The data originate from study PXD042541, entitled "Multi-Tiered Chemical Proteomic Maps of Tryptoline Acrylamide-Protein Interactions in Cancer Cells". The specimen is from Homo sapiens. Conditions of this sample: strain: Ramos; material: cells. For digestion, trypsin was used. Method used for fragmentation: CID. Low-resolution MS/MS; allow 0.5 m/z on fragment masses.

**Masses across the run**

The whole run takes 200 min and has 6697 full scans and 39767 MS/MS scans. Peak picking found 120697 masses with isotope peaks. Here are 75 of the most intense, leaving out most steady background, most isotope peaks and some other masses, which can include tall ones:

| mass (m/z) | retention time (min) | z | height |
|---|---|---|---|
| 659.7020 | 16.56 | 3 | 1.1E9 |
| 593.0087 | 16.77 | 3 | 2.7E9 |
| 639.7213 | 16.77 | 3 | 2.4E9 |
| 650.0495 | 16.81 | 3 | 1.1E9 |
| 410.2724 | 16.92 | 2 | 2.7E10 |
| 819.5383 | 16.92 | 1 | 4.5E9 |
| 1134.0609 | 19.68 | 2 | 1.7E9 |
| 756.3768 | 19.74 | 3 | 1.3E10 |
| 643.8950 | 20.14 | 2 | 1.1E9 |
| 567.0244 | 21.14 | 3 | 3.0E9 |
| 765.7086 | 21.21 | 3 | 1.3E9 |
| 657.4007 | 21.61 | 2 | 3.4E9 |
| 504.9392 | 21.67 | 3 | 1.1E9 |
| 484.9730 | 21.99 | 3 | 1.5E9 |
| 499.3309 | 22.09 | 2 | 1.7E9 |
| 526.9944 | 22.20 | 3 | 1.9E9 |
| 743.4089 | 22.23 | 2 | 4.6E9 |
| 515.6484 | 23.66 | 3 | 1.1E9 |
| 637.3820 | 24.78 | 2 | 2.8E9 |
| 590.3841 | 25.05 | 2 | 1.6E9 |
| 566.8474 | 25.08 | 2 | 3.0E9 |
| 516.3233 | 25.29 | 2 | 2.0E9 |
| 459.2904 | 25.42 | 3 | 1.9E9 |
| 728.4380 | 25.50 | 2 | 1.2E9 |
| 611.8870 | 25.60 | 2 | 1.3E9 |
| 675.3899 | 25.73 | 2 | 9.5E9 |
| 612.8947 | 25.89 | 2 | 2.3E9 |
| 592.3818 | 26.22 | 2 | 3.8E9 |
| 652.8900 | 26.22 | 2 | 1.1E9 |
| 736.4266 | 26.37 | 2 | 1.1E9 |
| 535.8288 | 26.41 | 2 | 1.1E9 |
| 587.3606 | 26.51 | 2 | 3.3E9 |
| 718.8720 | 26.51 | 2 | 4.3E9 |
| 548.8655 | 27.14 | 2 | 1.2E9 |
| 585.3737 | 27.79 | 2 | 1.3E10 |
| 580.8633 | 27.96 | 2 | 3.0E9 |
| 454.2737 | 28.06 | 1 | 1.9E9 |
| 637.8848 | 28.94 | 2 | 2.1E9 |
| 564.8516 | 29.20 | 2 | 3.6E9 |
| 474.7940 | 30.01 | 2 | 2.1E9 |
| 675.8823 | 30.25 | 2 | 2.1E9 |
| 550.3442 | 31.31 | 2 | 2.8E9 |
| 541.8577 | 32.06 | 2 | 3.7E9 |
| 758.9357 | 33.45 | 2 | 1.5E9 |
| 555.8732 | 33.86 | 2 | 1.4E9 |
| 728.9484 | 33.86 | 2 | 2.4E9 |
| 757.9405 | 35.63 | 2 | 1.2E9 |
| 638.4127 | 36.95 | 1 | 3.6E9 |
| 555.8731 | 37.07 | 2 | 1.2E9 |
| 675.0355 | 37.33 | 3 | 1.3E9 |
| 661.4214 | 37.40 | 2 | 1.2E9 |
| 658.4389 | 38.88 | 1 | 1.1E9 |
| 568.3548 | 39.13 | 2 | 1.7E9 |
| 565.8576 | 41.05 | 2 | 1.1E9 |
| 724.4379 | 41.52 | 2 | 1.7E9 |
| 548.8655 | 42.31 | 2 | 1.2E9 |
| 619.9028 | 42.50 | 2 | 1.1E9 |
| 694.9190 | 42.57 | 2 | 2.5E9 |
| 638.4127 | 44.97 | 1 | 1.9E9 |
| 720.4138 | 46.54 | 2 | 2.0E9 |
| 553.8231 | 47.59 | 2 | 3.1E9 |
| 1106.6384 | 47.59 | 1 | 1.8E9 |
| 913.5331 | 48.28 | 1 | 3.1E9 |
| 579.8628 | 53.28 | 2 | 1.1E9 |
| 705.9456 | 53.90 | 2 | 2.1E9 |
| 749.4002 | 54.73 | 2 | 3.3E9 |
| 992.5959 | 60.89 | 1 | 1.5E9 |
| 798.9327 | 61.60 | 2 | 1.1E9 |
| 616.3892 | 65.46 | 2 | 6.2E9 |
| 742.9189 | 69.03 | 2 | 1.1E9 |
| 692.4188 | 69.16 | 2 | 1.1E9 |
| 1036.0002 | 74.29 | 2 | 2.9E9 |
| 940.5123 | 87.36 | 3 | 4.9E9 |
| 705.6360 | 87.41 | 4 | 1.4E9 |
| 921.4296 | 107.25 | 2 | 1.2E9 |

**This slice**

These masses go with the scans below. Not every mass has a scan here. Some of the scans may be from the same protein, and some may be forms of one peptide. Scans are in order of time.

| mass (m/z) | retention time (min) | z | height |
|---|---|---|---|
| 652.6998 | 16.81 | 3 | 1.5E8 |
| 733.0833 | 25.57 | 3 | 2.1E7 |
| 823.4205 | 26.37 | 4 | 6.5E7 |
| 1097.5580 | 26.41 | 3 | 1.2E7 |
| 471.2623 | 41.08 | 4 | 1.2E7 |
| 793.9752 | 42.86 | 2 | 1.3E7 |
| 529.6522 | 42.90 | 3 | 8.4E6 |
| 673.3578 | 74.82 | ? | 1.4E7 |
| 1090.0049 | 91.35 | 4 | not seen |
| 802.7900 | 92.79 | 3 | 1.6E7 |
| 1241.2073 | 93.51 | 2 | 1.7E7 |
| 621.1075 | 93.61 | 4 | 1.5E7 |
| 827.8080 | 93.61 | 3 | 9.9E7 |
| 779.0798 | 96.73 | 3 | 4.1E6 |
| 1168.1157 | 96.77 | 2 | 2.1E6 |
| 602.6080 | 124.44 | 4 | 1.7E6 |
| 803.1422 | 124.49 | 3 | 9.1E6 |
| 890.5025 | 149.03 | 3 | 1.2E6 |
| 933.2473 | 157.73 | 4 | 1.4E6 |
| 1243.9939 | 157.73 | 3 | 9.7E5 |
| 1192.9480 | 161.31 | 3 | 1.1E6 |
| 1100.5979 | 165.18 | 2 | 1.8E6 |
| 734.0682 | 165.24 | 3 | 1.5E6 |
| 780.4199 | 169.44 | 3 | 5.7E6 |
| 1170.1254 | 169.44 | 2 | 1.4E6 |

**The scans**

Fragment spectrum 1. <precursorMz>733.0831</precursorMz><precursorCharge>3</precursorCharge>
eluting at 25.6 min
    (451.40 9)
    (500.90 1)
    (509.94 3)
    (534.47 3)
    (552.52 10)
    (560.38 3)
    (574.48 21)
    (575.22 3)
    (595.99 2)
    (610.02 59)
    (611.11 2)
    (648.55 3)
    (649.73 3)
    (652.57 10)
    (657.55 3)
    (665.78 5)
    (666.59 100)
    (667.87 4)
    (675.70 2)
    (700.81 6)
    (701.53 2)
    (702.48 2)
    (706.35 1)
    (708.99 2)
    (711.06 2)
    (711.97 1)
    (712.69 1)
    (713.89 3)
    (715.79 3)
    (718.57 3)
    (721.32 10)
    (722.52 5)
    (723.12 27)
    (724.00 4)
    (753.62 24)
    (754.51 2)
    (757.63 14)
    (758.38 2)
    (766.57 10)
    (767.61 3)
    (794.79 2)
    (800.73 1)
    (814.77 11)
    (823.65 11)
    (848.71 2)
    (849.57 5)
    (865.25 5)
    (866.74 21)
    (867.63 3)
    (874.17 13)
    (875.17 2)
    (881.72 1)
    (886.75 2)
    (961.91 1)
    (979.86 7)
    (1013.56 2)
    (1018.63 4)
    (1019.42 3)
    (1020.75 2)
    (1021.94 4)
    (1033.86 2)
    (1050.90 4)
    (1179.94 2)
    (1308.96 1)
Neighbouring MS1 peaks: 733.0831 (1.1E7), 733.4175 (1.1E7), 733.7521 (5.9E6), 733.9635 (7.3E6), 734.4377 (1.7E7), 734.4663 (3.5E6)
Proposed peptide: (tmtpro)-TVSTTSHEAILSNTK(tmtpro) (confidence 0.99)
Explained peaks: 451.40 y1, 509.94 b7++, 534.47 y2-H2O, 552.52 y2, 574.48 b8++ or b3-H2O, 610.02 b9++, 648.55 y3-H2O, 666.59 y3, 723.12 b11++, 753.62 y4, 754.51 y4 13C, 757.63 b12-H2O++, 766.57 b12++ or a5, 814.77 b13-H2O++, 823.65 b13++, 848.71 y5-H2O, 866.74 y5, 867.63 y5 13C, 874.17 b14++, 979.86 y6, 1018.63 b7, 1050.90 y7, 1179.94 y8

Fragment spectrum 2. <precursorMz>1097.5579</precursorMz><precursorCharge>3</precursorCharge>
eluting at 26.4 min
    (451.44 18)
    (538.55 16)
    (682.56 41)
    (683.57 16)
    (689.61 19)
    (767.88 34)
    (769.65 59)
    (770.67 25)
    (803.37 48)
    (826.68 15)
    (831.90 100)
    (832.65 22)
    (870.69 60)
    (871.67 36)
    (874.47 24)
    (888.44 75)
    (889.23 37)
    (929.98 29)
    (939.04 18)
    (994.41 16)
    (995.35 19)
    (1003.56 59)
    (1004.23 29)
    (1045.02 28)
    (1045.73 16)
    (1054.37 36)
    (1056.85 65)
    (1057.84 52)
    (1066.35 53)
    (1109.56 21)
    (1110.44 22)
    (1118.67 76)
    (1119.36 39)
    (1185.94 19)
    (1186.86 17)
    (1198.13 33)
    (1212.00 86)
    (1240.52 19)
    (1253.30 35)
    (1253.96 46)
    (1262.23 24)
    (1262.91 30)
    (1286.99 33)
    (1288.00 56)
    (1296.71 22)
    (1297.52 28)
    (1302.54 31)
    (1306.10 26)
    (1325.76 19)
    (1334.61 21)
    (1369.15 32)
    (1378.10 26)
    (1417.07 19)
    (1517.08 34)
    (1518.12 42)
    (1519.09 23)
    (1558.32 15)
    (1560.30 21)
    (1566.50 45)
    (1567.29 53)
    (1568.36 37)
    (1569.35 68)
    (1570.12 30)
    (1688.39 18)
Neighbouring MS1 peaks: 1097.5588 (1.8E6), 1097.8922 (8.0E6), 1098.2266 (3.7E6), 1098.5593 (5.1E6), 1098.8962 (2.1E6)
Proposed peptide: (tmtpro)-RVEHNQSYSQAGITETEWTSGSSK(tmtpro) (confidence 0.99)
Explained peaks: 451.44 y1, 538.55 y2, 682.56 y4, 683.57 y4 13C, 689.61 b3, 767.88 b10++, 769.65 y5, 770.67 y5 13C, 803.37 b11++, 826.68 b4, 831.90 b12++, 870.69 y6, 871.67 y6 13C, 888.44 b13++, 994.41 b15-H2O++, 1056.85 y7, 1057.84 y7 13C, 1185.94 y8, 1186.86 y8 13C, 1286.99 y9, 1517.08 y11

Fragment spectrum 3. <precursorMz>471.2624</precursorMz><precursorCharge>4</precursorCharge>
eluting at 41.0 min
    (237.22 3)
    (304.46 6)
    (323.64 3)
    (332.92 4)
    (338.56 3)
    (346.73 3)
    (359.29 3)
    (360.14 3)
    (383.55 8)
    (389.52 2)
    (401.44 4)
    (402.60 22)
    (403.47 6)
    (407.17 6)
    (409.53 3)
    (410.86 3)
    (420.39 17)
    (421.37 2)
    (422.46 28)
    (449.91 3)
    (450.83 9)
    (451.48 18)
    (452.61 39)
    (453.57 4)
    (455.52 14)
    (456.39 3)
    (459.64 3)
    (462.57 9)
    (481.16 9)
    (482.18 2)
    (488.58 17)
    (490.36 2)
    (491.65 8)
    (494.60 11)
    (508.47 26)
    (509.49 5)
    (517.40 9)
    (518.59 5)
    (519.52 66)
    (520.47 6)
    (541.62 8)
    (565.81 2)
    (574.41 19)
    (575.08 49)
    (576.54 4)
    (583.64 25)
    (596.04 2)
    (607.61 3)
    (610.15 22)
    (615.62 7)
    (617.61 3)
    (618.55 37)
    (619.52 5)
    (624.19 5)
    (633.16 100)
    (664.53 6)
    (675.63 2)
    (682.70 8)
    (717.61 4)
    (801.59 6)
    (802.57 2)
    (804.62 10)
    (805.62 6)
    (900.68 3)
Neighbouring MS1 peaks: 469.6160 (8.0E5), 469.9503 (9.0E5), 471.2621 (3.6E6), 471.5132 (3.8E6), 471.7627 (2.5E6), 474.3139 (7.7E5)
Proposed peptide: (tmtpro)-DVVVQHVHFDGLGR (confidence 0.99)
Explained peaks: 420.39 b1, 421.37 b1 13C, 422.46 y11+++, 450.83 y8++, 455.52 y12+++, 488.58 y13+++ or b10-H2O+++, 494.60 b10+++, 517.40 y5, 519.52 y9++ or b2, 541.62 b7++, 574.41 y10-H2O++, 583.64 y10++, 610.15 b8++, 618.55 b3, 619.52 b3 13C, 633.16 y11++, 664.53 y6, 682.70 y12++, 717.61 b4, 801.59 y7, 802.57 y7 13C, 900.68 y8

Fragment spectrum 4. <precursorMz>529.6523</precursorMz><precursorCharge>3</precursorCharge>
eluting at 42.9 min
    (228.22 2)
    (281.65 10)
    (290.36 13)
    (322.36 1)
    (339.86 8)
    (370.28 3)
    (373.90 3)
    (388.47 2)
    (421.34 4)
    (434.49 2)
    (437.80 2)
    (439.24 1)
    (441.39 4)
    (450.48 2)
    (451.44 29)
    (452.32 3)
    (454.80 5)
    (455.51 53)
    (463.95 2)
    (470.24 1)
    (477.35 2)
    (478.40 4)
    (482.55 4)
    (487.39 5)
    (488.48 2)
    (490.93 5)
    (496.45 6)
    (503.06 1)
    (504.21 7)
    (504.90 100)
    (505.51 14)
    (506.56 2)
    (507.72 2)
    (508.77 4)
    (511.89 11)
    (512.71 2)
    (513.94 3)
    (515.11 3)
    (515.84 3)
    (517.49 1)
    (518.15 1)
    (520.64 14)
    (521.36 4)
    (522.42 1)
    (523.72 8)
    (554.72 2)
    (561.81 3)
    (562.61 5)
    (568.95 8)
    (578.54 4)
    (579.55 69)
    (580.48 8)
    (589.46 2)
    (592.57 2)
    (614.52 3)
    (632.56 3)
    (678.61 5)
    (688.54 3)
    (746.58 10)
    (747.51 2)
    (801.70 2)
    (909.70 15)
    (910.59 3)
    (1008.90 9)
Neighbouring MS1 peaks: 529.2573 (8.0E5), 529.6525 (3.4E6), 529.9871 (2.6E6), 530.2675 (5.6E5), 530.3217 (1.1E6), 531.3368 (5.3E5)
Proposed peptide: (tmtpro)-EVVNYVQK(tmtpro) (confidence 0.99)
Explained peaks: 290.36 y2++, 339.86 y3++, 373.90 b4++, 421.34 y4++, 451.44 y1, 452.32 y1 13C, 455.51 b5++, 478.40 y5++, 504.90 b6++, 505.51 a2, 579.55 y2, 580.48 y2 13C, 614.52 b3-H2O, 632.56 b3, 678.61 y3, 746.58 b4, 747.51 b4 13C, 909.70 b5, 910.59 b5 13C, 1008.90 b6

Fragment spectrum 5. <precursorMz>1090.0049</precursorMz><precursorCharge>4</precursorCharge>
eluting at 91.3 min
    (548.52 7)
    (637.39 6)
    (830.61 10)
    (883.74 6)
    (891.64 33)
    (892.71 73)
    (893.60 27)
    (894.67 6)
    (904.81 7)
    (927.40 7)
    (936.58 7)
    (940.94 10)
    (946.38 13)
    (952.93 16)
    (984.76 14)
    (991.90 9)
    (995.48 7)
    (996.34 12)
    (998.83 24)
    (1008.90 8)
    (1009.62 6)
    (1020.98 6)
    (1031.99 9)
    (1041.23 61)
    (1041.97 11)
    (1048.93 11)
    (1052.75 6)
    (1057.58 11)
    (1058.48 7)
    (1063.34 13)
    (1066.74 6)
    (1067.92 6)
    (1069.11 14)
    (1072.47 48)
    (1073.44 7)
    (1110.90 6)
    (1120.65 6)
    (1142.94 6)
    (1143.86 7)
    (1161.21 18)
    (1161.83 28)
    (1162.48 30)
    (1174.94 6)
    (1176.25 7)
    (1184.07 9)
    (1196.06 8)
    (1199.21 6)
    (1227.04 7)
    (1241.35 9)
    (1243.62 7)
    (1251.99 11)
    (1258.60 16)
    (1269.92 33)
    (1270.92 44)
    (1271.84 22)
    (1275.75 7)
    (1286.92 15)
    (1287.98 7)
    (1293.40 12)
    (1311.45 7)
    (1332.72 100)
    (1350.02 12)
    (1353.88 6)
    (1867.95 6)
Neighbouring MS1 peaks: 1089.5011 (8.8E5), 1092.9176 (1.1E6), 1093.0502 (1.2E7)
Proposed peptide: (tmtpro)-SC(cam)NSEASSYESNYSYPYASPQTSPWQSPC(cam)VSPK(tmtpro) via the M+3 peak (confidence 0.25); (tmtpro)-SC(cam)N(deam)SEASSYESNYSYPYASPQTSPWQSPC(cam)VSPK(tmtpro) via the M+2 peak (confidence 0.15); (tmtpro)-SC(cam)NSEASSYESN(deam)YSYPYASPQTSPWQSPC(cam)VSPK(tmtpro) via the M+2 peak (confidence 0.10)
Deamidation and a 13C precursor both add about 1 Da.
Explained peaks under the best match: 548.52 y2, 892.71 b13++, 995.48 y15++, 1161.21 y18++

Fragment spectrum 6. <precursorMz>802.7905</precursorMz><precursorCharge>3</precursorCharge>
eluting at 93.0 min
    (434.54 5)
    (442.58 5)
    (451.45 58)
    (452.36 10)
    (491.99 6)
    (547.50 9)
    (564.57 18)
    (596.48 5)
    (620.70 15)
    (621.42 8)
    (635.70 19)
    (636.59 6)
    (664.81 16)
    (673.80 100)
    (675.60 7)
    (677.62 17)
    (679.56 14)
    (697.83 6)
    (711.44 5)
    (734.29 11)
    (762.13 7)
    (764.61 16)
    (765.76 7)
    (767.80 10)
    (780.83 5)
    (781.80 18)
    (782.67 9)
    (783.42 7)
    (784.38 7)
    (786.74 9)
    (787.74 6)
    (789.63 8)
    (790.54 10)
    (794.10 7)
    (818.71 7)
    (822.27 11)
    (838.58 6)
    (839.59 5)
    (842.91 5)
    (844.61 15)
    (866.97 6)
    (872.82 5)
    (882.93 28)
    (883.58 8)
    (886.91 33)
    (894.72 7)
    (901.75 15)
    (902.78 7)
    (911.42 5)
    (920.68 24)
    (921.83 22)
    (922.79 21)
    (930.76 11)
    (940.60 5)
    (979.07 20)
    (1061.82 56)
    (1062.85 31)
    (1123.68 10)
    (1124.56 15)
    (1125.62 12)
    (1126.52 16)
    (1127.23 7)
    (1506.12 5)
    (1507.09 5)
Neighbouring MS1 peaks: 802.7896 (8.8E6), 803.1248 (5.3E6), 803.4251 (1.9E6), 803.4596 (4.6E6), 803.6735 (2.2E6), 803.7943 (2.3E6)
Proposed peptide: (tmtpro)-EITGIQDPSFLHEALK(tmtpro) (confidence 0.99)
Explained peaks: 451.45 y1, 452.36 y1 13C, 547.50 b2, 564.57 y2, 635.70 y3, 636.59 y3 13C, 673.80 y9++, 677.62 a4, 764.61 y4, 765.76 y4 13C, 818.71 b5, 822.27 b12++, 886.91 b13++, 901.75 y5, 902.78 y5 13C, 930.76 y14++, 1061.82 b7, 1062.85 b7 13C, 1506.12 b11, 1507.09 b11 13C

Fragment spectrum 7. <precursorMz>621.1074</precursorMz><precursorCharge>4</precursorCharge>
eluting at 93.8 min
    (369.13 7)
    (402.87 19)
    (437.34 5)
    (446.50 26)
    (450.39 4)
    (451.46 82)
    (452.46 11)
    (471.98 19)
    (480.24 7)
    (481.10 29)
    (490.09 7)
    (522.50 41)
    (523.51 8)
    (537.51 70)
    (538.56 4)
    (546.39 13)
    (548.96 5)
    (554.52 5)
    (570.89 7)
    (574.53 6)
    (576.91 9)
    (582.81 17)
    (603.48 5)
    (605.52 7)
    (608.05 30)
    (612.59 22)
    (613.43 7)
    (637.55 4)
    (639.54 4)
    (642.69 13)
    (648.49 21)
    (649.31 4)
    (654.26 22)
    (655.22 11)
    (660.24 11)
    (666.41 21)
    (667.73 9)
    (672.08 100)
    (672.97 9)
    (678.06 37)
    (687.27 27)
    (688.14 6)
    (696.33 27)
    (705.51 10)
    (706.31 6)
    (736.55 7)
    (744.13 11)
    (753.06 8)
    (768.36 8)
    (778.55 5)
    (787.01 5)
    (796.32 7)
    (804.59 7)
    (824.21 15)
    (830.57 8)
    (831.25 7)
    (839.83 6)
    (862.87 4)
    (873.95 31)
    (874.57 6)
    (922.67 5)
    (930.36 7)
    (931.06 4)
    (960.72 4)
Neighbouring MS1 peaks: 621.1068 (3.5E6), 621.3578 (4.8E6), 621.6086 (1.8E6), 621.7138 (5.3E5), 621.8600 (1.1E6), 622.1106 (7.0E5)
Proposed peptide: (tmtpro)-SSPEVSSINQEALVLTAK(tmtpro) (confidence 0.90)
Explained peaks: 451.46 y1, 452.46 y1 13C, 522.50 y2, 523.51 y2 13C, 667.73 b10++, 696.33 y10++, 705.51 b4, 736.55 y4, 804.59 b5, 824.21 b13++, 873.95 b14++

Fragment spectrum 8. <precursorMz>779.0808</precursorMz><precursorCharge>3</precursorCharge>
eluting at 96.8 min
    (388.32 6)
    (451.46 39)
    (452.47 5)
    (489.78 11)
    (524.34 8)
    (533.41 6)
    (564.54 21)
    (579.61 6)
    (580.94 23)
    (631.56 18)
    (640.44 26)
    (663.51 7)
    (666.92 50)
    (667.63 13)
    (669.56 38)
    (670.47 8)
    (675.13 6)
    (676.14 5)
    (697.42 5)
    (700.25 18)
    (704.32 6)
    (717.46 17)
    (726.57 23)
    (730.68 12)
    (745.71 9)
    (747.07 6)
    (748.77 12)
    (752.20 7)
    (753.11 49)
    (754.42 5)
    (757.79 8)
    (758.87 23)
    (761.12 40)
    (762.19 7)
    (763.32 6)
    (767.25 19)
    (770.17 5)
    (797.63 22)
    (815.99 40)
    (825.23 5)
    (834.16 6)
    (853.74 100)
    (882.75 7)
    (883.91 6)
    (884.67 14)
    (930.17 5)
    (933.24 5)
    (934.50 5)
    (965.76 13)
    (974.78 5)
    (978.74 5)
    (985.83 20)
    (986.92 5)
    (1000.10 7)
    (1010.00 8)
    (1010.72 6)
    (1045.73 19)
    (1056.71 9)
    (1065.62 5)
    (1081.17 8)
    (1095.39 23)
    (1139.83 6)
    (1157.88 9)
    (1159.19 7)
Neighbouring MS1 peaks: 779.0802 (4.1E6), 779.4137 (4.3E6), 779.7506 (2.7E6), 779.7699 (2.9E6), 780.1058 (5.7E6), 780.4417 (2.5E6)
Proposed peptide: (tmtpro)-DENPFASLTATSQPIAAAAR (confidence 0.90)
Explained peaks: 388.32 y4, 579.61 y12++, 663.51 b3, 666.92 b10-H2O++, 669.56 y7, 670.47 y7 13C, 717.46 b11-H2O++, 726.57 b11++, 761.12 b12-H2O++, 770.17 b12++, 797.63 y8, 834.16 b13++, 882.75 b14++, 884.67 y9, 965.76 b16-H2O++, 974.78 b16++, 978.74 b6, 985.83 y10, 986.92 y10 13C, 1010.00 b17++, 1045.73 b18++, 1056.71 y11, 1065.62 b7, 1081.17 b19++, 1157.88 y12

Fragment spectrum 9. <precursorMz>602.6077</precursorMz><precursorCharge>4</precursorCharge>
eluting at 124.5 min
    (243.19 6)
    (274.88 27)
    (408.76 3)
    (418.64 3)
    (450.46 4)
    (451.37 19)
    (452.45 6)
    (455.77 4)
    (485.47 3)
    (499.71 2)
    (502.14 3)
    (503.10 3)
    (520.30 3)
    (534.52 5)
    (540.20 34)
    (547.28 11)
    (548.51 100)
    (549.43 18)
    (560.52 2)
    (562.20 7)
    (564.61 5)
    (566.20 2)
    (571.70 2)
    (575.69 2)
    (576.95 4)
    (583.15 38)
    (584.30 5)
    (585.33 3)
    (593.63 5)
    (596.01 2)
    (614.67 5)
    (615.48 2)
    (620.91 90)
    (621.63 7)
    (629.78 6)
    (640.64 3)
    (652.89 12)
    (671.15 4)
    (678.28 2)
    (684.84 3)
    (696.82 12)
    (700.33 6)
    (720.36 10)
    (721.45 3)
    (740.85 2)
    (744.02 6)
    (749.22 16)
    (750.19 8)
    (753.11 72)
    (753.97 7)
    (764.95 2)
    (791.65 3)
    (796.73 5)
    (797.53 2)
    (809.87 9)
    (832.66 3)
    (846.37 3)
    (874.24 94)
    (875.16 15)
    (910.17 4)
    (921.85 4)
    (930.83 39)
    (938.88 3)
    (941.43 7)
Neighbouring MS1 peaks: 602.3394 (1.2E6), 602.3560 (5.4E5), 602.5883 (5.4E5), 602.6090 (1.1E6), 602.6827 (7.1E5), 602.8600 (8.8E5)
Proposed peptide: (tmtpro)-DLEHPLLPDGILEIPK(tmtpro) (confidence 0.90)
Explained peaks: 274.88 y2++, 451.37 y1, 548.51 y2, 549.43 y2 13C, 696.82 b10++, 753.11 b11++, 809.87 b12++, 874.24 b13++, 930.83 b14++

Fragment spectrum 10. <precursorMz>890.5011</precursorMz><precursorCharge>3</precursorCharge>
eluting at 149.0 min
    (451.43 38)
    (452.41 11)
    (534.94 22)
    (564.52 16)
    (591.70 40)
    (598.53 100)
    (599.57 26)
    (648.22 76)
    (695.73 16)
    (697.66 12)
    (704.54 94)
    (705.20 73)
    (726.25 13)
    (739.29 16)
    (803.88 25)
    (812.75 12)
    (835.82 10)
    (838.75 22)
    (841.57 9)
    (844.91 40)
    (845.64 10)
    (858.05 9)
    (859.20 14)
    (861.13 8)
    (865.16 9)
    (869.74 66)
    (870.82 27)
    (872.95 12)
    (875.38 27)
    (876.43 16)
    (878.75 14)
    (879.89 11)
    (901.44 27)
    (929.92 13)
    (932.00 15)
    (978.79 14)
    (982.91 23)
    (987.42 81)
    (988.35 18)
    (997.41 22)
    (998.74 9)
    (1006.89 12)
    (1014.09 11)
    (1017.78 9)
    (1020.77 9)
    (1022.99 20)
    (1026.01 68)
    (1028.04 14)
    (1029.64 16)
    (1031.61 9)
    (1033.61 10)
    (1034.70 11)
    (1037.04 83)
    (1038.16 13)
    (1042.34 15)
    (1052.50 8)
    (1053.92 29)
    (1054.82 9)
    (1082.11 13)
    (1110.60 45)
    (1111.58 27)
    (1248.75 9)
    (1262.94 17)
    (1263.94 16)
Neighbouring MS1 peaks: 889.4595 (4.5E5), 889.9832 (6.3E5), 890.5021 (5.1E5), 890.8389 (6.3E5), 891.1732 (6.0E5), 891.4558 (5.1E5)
Proposed peptide: (tmtpro)-TK(tmtpro)DDIIIC(triox)EIGDVFK(tmtpro) (confidence 0.90)
Explained peaks: 451.43 y1, 452.41 y1 13C, 534.94 b4++, 591.70 b5++, 598.53 y2, 599.57 y2 13C, 648.22 b6++, 695.73 b7-H2O++, 697.66 y3, 704.54 b7++, 812.75 y4, 838.75 b2, 844.91 b9++, 859.20 y12++, 869.74 y5, 870.82 y5 13C, 901.44 b10++, 929.92 b11++, 982.91 y6, 987.42 b12++, 1037.04 b13++, 1262.94 y8, 1263.94 y8 13C

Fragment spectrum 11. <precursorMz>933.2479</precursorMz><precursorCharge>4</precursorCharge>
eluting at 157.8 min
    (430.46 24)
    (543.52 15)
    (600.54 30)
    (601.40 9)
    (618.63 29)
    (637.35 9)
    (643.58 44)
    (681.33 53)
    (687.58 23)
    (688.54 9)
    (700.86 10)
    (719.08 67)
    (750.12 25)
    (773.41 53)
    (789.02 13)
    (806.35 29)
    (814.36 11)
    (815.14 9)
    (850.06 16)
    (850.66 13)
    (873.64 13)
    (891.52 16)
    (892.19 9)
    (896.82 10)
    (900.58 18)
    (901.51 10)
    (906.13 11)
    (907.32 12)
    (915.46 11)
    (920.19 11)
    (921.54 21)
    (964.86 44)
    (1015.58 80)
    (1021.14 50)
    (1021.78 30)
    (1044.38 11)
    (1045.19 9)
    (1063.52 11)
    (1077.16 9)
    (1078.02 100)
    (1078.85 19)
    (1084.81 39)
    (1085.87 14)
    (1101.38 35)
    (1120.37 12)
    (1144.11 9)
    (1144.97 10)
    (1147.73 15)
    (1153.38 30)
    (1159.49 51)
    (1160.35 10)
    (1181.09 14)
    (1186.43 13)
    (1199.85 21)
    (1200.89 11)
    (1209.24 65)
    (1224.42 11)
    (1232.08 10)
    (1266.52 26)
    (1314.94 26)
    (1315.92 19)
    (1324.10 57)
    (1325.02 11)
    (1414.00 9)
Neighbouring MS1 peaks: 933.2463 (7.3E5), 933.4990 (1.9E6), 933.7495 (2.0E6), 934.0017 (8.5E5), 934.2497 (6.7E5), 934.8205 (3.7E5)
Proposed peptide: (tmtpro)-EEFK(tmtpro)QEVEATAGLLYVDDPNWSGIGVVR (confidence 0.99)
Explained peaks: 430.46 y4, 543.52 y5, 600.54 y6, 601.40 y6 13C, 687.58 y7, 688.54 y7 13C, 700.86 b6++, 750.12 b7++, 789.02 y14++, 850.06 b9++, 873.64 y8, 900.58 b10++, 964.86 b12++, 1021.14 b13++, 1078.02 b14++, 1084.81 y10, 1085.87 y10 13C, 1159.49 b15++, 1199.85 y11 or b16-H2O++, 1266.52 b17++, 1314.94 y12 or b18-H2O++, 1324.10 b18++, 1414.00 y13

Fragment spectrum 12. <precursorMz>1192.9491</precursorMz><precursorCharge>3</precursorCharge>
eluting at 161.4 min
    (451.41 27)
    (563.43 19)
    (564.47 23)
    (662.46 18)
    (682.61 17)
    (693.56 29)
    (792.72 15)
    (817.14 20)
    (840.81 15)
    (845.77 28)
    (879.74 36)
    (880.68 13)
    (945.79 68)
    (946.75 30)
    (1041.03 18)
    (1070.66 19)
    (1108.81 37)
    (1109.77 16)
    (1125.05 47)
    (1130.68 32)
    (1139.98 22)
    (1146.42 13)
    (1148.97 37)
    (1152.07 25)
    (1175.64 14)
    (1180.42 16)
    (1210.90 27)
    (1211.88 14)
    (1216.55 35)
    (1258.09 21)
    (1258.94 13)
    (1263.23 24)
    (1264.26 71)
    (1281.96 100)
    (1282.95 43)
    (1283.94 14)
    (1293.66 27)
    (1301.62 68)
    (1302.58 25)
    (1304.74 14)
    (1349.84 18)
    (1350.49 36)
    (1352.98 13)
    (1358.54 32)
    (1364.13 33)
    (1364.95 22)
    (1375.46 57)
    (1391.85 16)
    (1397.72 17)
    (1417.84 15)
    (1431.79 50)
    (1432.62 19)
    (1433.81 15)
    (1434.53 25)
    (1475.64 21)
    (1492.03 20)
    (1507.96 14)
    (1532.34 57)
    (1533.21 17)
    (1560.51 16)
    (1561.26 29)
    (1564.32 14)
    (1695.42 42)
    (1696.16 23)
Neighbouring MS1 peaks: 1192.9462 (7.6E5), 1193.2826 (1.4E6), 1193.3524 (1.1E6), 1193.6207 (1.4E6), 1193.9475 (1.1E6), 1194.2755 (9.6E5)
Proposed peptide: (tmtpro)-LPYFNAEAAPTESDQMSEVEALSVELK(tmtpro) (confidence 0.90)
Explained peaks: 451.41 y1, 564.47 y2, 693.56 y3, 792.72 y4, 879.74 y5, 880.68 y5 13C, 1139.98 y18-H2O++ or b7, 1148.97 y18++, 1210.90 b8 or y20-H2O++, 1258.09 b20++, 1281.96 b9, 1282.95 b9 13C, 1349.84 b22++, 1507.96 y11, 1696.16 b13

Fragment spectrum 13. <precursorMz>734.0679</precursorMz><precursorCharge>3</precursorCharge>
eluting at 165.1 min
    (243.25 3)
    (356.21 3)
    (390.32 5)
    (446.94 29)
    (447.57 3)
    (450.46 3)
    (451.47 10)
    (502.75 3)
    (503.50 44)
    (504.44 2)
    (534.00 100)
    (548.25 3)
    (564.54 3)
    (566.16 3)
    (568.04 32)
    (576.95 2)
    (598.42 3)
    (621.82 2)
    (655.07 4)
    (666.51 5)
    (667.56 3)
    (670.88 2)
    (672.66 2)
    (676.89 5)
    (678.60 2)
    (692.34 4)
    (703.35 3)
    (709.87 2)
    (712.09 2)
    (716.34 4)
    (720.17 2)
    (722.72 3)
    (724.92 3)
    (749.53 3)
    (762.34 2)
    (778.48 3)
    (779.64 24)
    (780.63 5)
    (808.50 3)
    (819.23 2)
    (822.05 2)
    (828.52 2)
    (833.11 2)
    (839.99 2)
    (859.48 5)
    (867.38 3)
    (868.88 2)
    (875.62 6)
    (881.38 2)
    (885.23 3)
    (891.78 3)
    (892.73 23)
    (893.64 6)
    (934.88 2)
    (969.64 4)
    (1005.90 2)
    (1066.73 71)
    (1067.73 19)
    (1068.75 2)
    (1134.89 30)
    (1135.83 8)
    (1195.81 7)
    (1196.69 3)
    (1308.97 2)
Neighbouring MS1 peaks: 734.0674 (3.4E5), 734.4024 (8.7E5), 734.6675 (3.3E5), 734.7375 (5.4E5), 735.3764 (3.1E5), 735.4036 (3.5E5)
Proposed peptide: (tmtpro)-FDVILLEPPLEEYYR (confidence 0.90)
Explained peaks: 446.94 b5++, 503.50 b6++, 534.00 y8++, 568.04 b7++, 598.42 y9++, 655.07 y10++, 666.51 b3, 667.56 b3 13C, 779.64 b4, 780.63 b4 13C, 892.73 b5, 893.64 b5 13C, 969.64 y7, 1005.90 b6, 1066.73 y8, 1067.73 y8 13C, 1134.89 b7, 1135.83 b7 13C, 1195.81 y9, 1196.69 y9 13C, 1308.97 y10

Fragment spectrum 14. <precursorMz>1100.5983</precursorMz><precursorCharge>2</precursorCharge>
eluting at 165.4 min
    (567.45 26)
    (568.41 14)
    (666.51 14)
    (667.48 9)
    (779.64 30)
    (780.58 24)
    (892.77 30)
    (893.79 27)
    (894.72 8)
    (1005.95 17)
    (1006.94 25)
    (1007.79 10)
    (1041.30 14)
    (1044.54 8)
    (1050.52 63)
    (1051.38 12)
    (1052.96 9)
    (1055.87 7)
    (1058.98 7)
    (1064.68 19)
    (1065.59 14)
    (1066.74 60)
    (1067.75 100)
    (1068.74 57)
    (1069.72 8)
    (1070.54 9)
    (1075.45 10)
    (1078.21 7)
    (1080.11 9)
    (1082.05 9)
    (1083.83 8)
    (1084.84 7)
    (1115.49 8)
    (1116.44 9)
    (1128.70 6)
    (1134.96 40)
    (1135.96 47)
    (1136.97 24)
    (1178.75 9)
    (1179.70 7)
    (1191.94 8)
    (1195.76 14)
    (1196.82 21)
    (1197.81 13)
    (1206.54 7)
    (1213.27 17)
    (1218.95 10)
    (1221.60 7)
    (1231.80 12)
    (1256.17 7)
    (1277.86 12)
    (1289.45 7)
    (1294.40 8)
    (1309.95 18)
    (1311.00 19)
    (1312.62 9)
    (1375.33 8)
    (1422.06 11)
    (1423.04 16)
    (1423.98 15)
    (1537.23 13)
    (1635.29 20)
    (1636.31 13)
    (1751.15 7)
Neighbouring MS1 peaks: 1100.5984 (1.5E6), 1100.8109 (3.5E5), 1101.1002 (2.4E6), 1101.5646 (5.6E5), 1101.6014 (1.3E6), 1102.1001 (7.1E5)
The same neutral mass as scan 13, in a different charge state and at about the same time. Recurring here: scan 13's b3, b4, b5, b6, b7, y8 and y9.
Proposed peptide: (tmtpro)-FDVILLEPPLEEYYR (confidence 0.99)
Explained peaks: 567.45 b2, 666.51 b3, 779.64 b4, 892.77 b5, 1005.95 b6, 1066.74 y8, 1134.96 b7, 1178.75 y9-NH3, 1179.70 y9-NH3 13C, 1195.76 y9, 1231.80 b8, 1311.00 b9-H2O, 1422.06 y11

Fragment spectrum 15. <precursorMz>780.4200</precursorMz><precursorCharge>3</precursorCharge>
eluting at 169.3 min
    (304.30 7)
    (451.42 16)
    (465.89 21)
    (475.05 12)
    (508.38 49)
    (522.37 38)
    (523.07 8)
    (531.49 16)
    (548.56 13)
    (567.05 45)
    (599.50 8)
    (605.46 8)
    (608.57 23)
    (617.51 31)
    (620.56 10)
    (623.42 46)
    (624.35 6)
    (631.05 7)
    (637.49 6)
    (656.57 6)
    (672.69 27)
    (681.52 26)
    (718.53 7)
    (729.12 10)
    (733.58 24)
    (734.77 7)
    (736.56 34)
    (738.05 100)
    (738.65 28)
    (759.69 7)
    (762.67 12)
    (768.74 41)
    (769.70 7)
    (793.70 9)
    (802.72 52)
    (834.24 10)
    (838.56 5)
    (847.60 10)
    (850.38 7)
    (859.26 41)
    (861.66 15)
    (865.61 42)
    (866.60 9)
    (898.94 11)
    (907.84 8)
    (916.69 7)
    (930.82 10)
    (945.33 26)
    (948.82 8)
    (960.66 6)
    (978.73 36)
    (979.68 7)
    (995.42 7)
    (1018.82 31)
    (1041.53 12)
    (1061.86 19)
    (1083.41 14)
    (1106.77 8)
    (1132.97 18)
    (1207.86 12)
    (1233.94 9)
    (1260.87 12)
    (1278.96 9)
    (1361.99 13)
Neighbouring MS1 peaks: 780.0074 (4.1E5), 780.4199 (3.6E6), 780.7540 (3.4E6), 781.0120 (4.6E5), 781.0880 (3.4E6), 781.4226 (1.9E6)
Proposed peptide: (tmtpro)-DSLIQSLATQLELDGFER (confidence 0.99)
Explained peaks: 304.30 y2, 451.42 y3, 475.05 b6++, 508.38 y4, 531.49 b7++, 567.05 b8++, 605.46 y5-H2O, 608.57 b9-H2O++, 617.51 b9++, 620.56 b3, 623.42 y5, 624.35 y5 13C, 631.05 y11-H2O++, 672.69 b10-H2O++, 681.52 b10++, 718.53 y6-H2O, 729.12 b11-H2O++, 733.58 b4, 734.77 b4 13C, 736.56 y6, 738.05 b11++, 793.70 b12-H2O++, 802.72 b12++, 847.60 y7-H2O, 850.38 b13-H2O++, 859.26 b13++, 861.66 b5, 865.61 y7, 866.60 y7 13C, 907.84 b14-H2O++, 916.69 b14++, 945.33 b15++, 948.82 b6, 978.73 y8, 979.68 y8 13C, 1018.82 b16++, 1061.86 b7, 1083.41 b17++, 1106.77 y9, 1132.97 b8, 1207.86 y10, 1233.94 b9, 1278.96 y11, 1361.99 b10

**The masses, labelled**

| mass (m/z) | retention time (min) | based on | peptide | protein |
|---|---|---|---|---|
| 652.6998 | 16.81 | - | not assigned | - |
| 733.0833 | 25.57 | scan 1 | (tmtpro)-TVSTTSHEAILSNTK(tmtpro) | NFATC1 |
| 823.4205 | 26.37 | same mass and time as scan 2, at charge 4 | (tmtpro)-RVEHNQSYSQAGITETEWTSGSSK(tmtpro) | TMPO |
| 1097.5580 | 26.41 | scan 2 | (tmtpro)-RVEHNQSYSQAGITETEWTSGSSK(tmtpro) | TMPO |
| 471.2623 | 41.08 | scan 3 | (tmtpro)-DVVVQHVHFDGLGR | SAMM50 |
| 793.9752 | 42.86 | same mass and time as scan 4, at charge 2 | (tmtpro)-EVVNYVQK(tmtpro) | RMI1 |
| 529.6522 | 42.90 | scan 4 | (tmtpro)-EVVNYVQK(tmtpro) | RMI1 |
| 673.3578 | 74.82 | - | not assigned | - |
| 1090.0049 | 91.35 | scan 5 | (tmtpro)-SC(cam)NSEASSYESNYSYPYASPQTSPWQSPC(cam)VSPK(tmtpro) via the M+3 peak (only a guess) | NFATC1, if the peptide is right |
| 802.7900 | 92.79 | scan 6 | (tmtpro)-EITGIQDPSFLHEALK(tmtpro) | USP28 |
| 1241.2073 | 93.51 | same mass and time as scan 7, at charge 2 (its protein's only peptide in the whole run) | (tmtpro)-SSPEVSSINQEALVLTAK(tmtpro) | CHRAC1 (rests on one peptide) |
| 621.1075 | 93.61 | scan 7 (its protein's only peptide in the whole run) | (tmtpro)-SSPEVSSINQEALVLTAK(tmtpro) | CHRAC1 (rests on one peptide) |
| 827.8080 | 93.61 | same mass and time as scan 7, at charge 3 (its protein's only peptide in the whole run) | (tmtpro)-SSPEVSSINQEALVLTAK(tmtpro) | CHRAC1 (rests on one peptide) |
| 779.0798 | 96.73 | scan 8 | (tmtpro)-DENPFASLTATSQPIAAAAR | UBE4B |
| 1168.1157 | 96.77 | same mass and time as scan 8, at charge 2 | (tmtpro)-DENPFASLTATSQPIAAAAR | UBE4B |
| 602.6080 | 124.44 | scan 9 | (tmtpro)-DLEHPLLPDGILEIPK(tmtpro) | RMI1 |
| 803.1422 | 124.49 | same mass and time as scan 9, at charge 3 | (tmtpro)-DLEHPLLPDGILEIPK(tmtpro) | RMI1 |
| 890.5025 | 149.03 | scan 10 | (tmtpro)-TK(tmtpro)DDIIIC(triox)EIGDVFK(tmtpro) | SAMM50 |
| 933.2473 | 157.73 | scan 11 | (tmtpro)-EEFK(tmtpro)QEVEATAGLLYVDDPNWSGIGVVR | PDXDC1 |
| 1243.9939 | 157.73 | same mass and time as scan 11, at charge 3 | (tmtpro)-EEFK(tmtpro)QEVEATAGLLYVDDPNWSGIGVVR | PDXDC1 |
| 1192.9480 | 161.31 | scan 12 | (tmtpro)-LPYFNAEAAPTESDQMSEVEALSVELK(tmtpro) | USP28 |
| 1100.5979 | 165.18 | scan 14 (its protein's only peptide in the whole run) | (tmtpro)-FDVILLEPPLEEYYR | METTL14 (rests on one peptide) |
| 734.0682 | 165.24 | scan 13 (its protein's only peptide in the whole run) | (tmtpro)-FDVILLEPPLEEYYR | METTL14 (rests on one peptide) |
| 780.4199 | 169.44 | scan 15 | (tmtpro)-DSLIQSLATQLELDGFER | RAD50 |
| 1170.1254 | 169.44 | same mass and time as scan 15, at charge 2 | (tmtpro)-DSLIQSLATQLELDGFER | RAD50 |

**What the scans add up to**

- Scans 3 and 10: 2 peptides of Sorting and assembly machinery component 50 homolog (SAMM50, Q9Y512). These scans cover residues 44-72 of its 469 residues.
- Scans 4 and 9: 2 peptides of RecQ-mediated genome instability protein 1 (RMI1, Q9H9A7). These scans cover residues 63-78 and 446-453 of its 625 residues.
- Scans 6 and 12: 2 peptides of Ubiquitin carboxyl-terminal hydrolase 28 (USP28, Q96RU2). These scans cover residues 30-45 and 652-678 of its 1077 residues.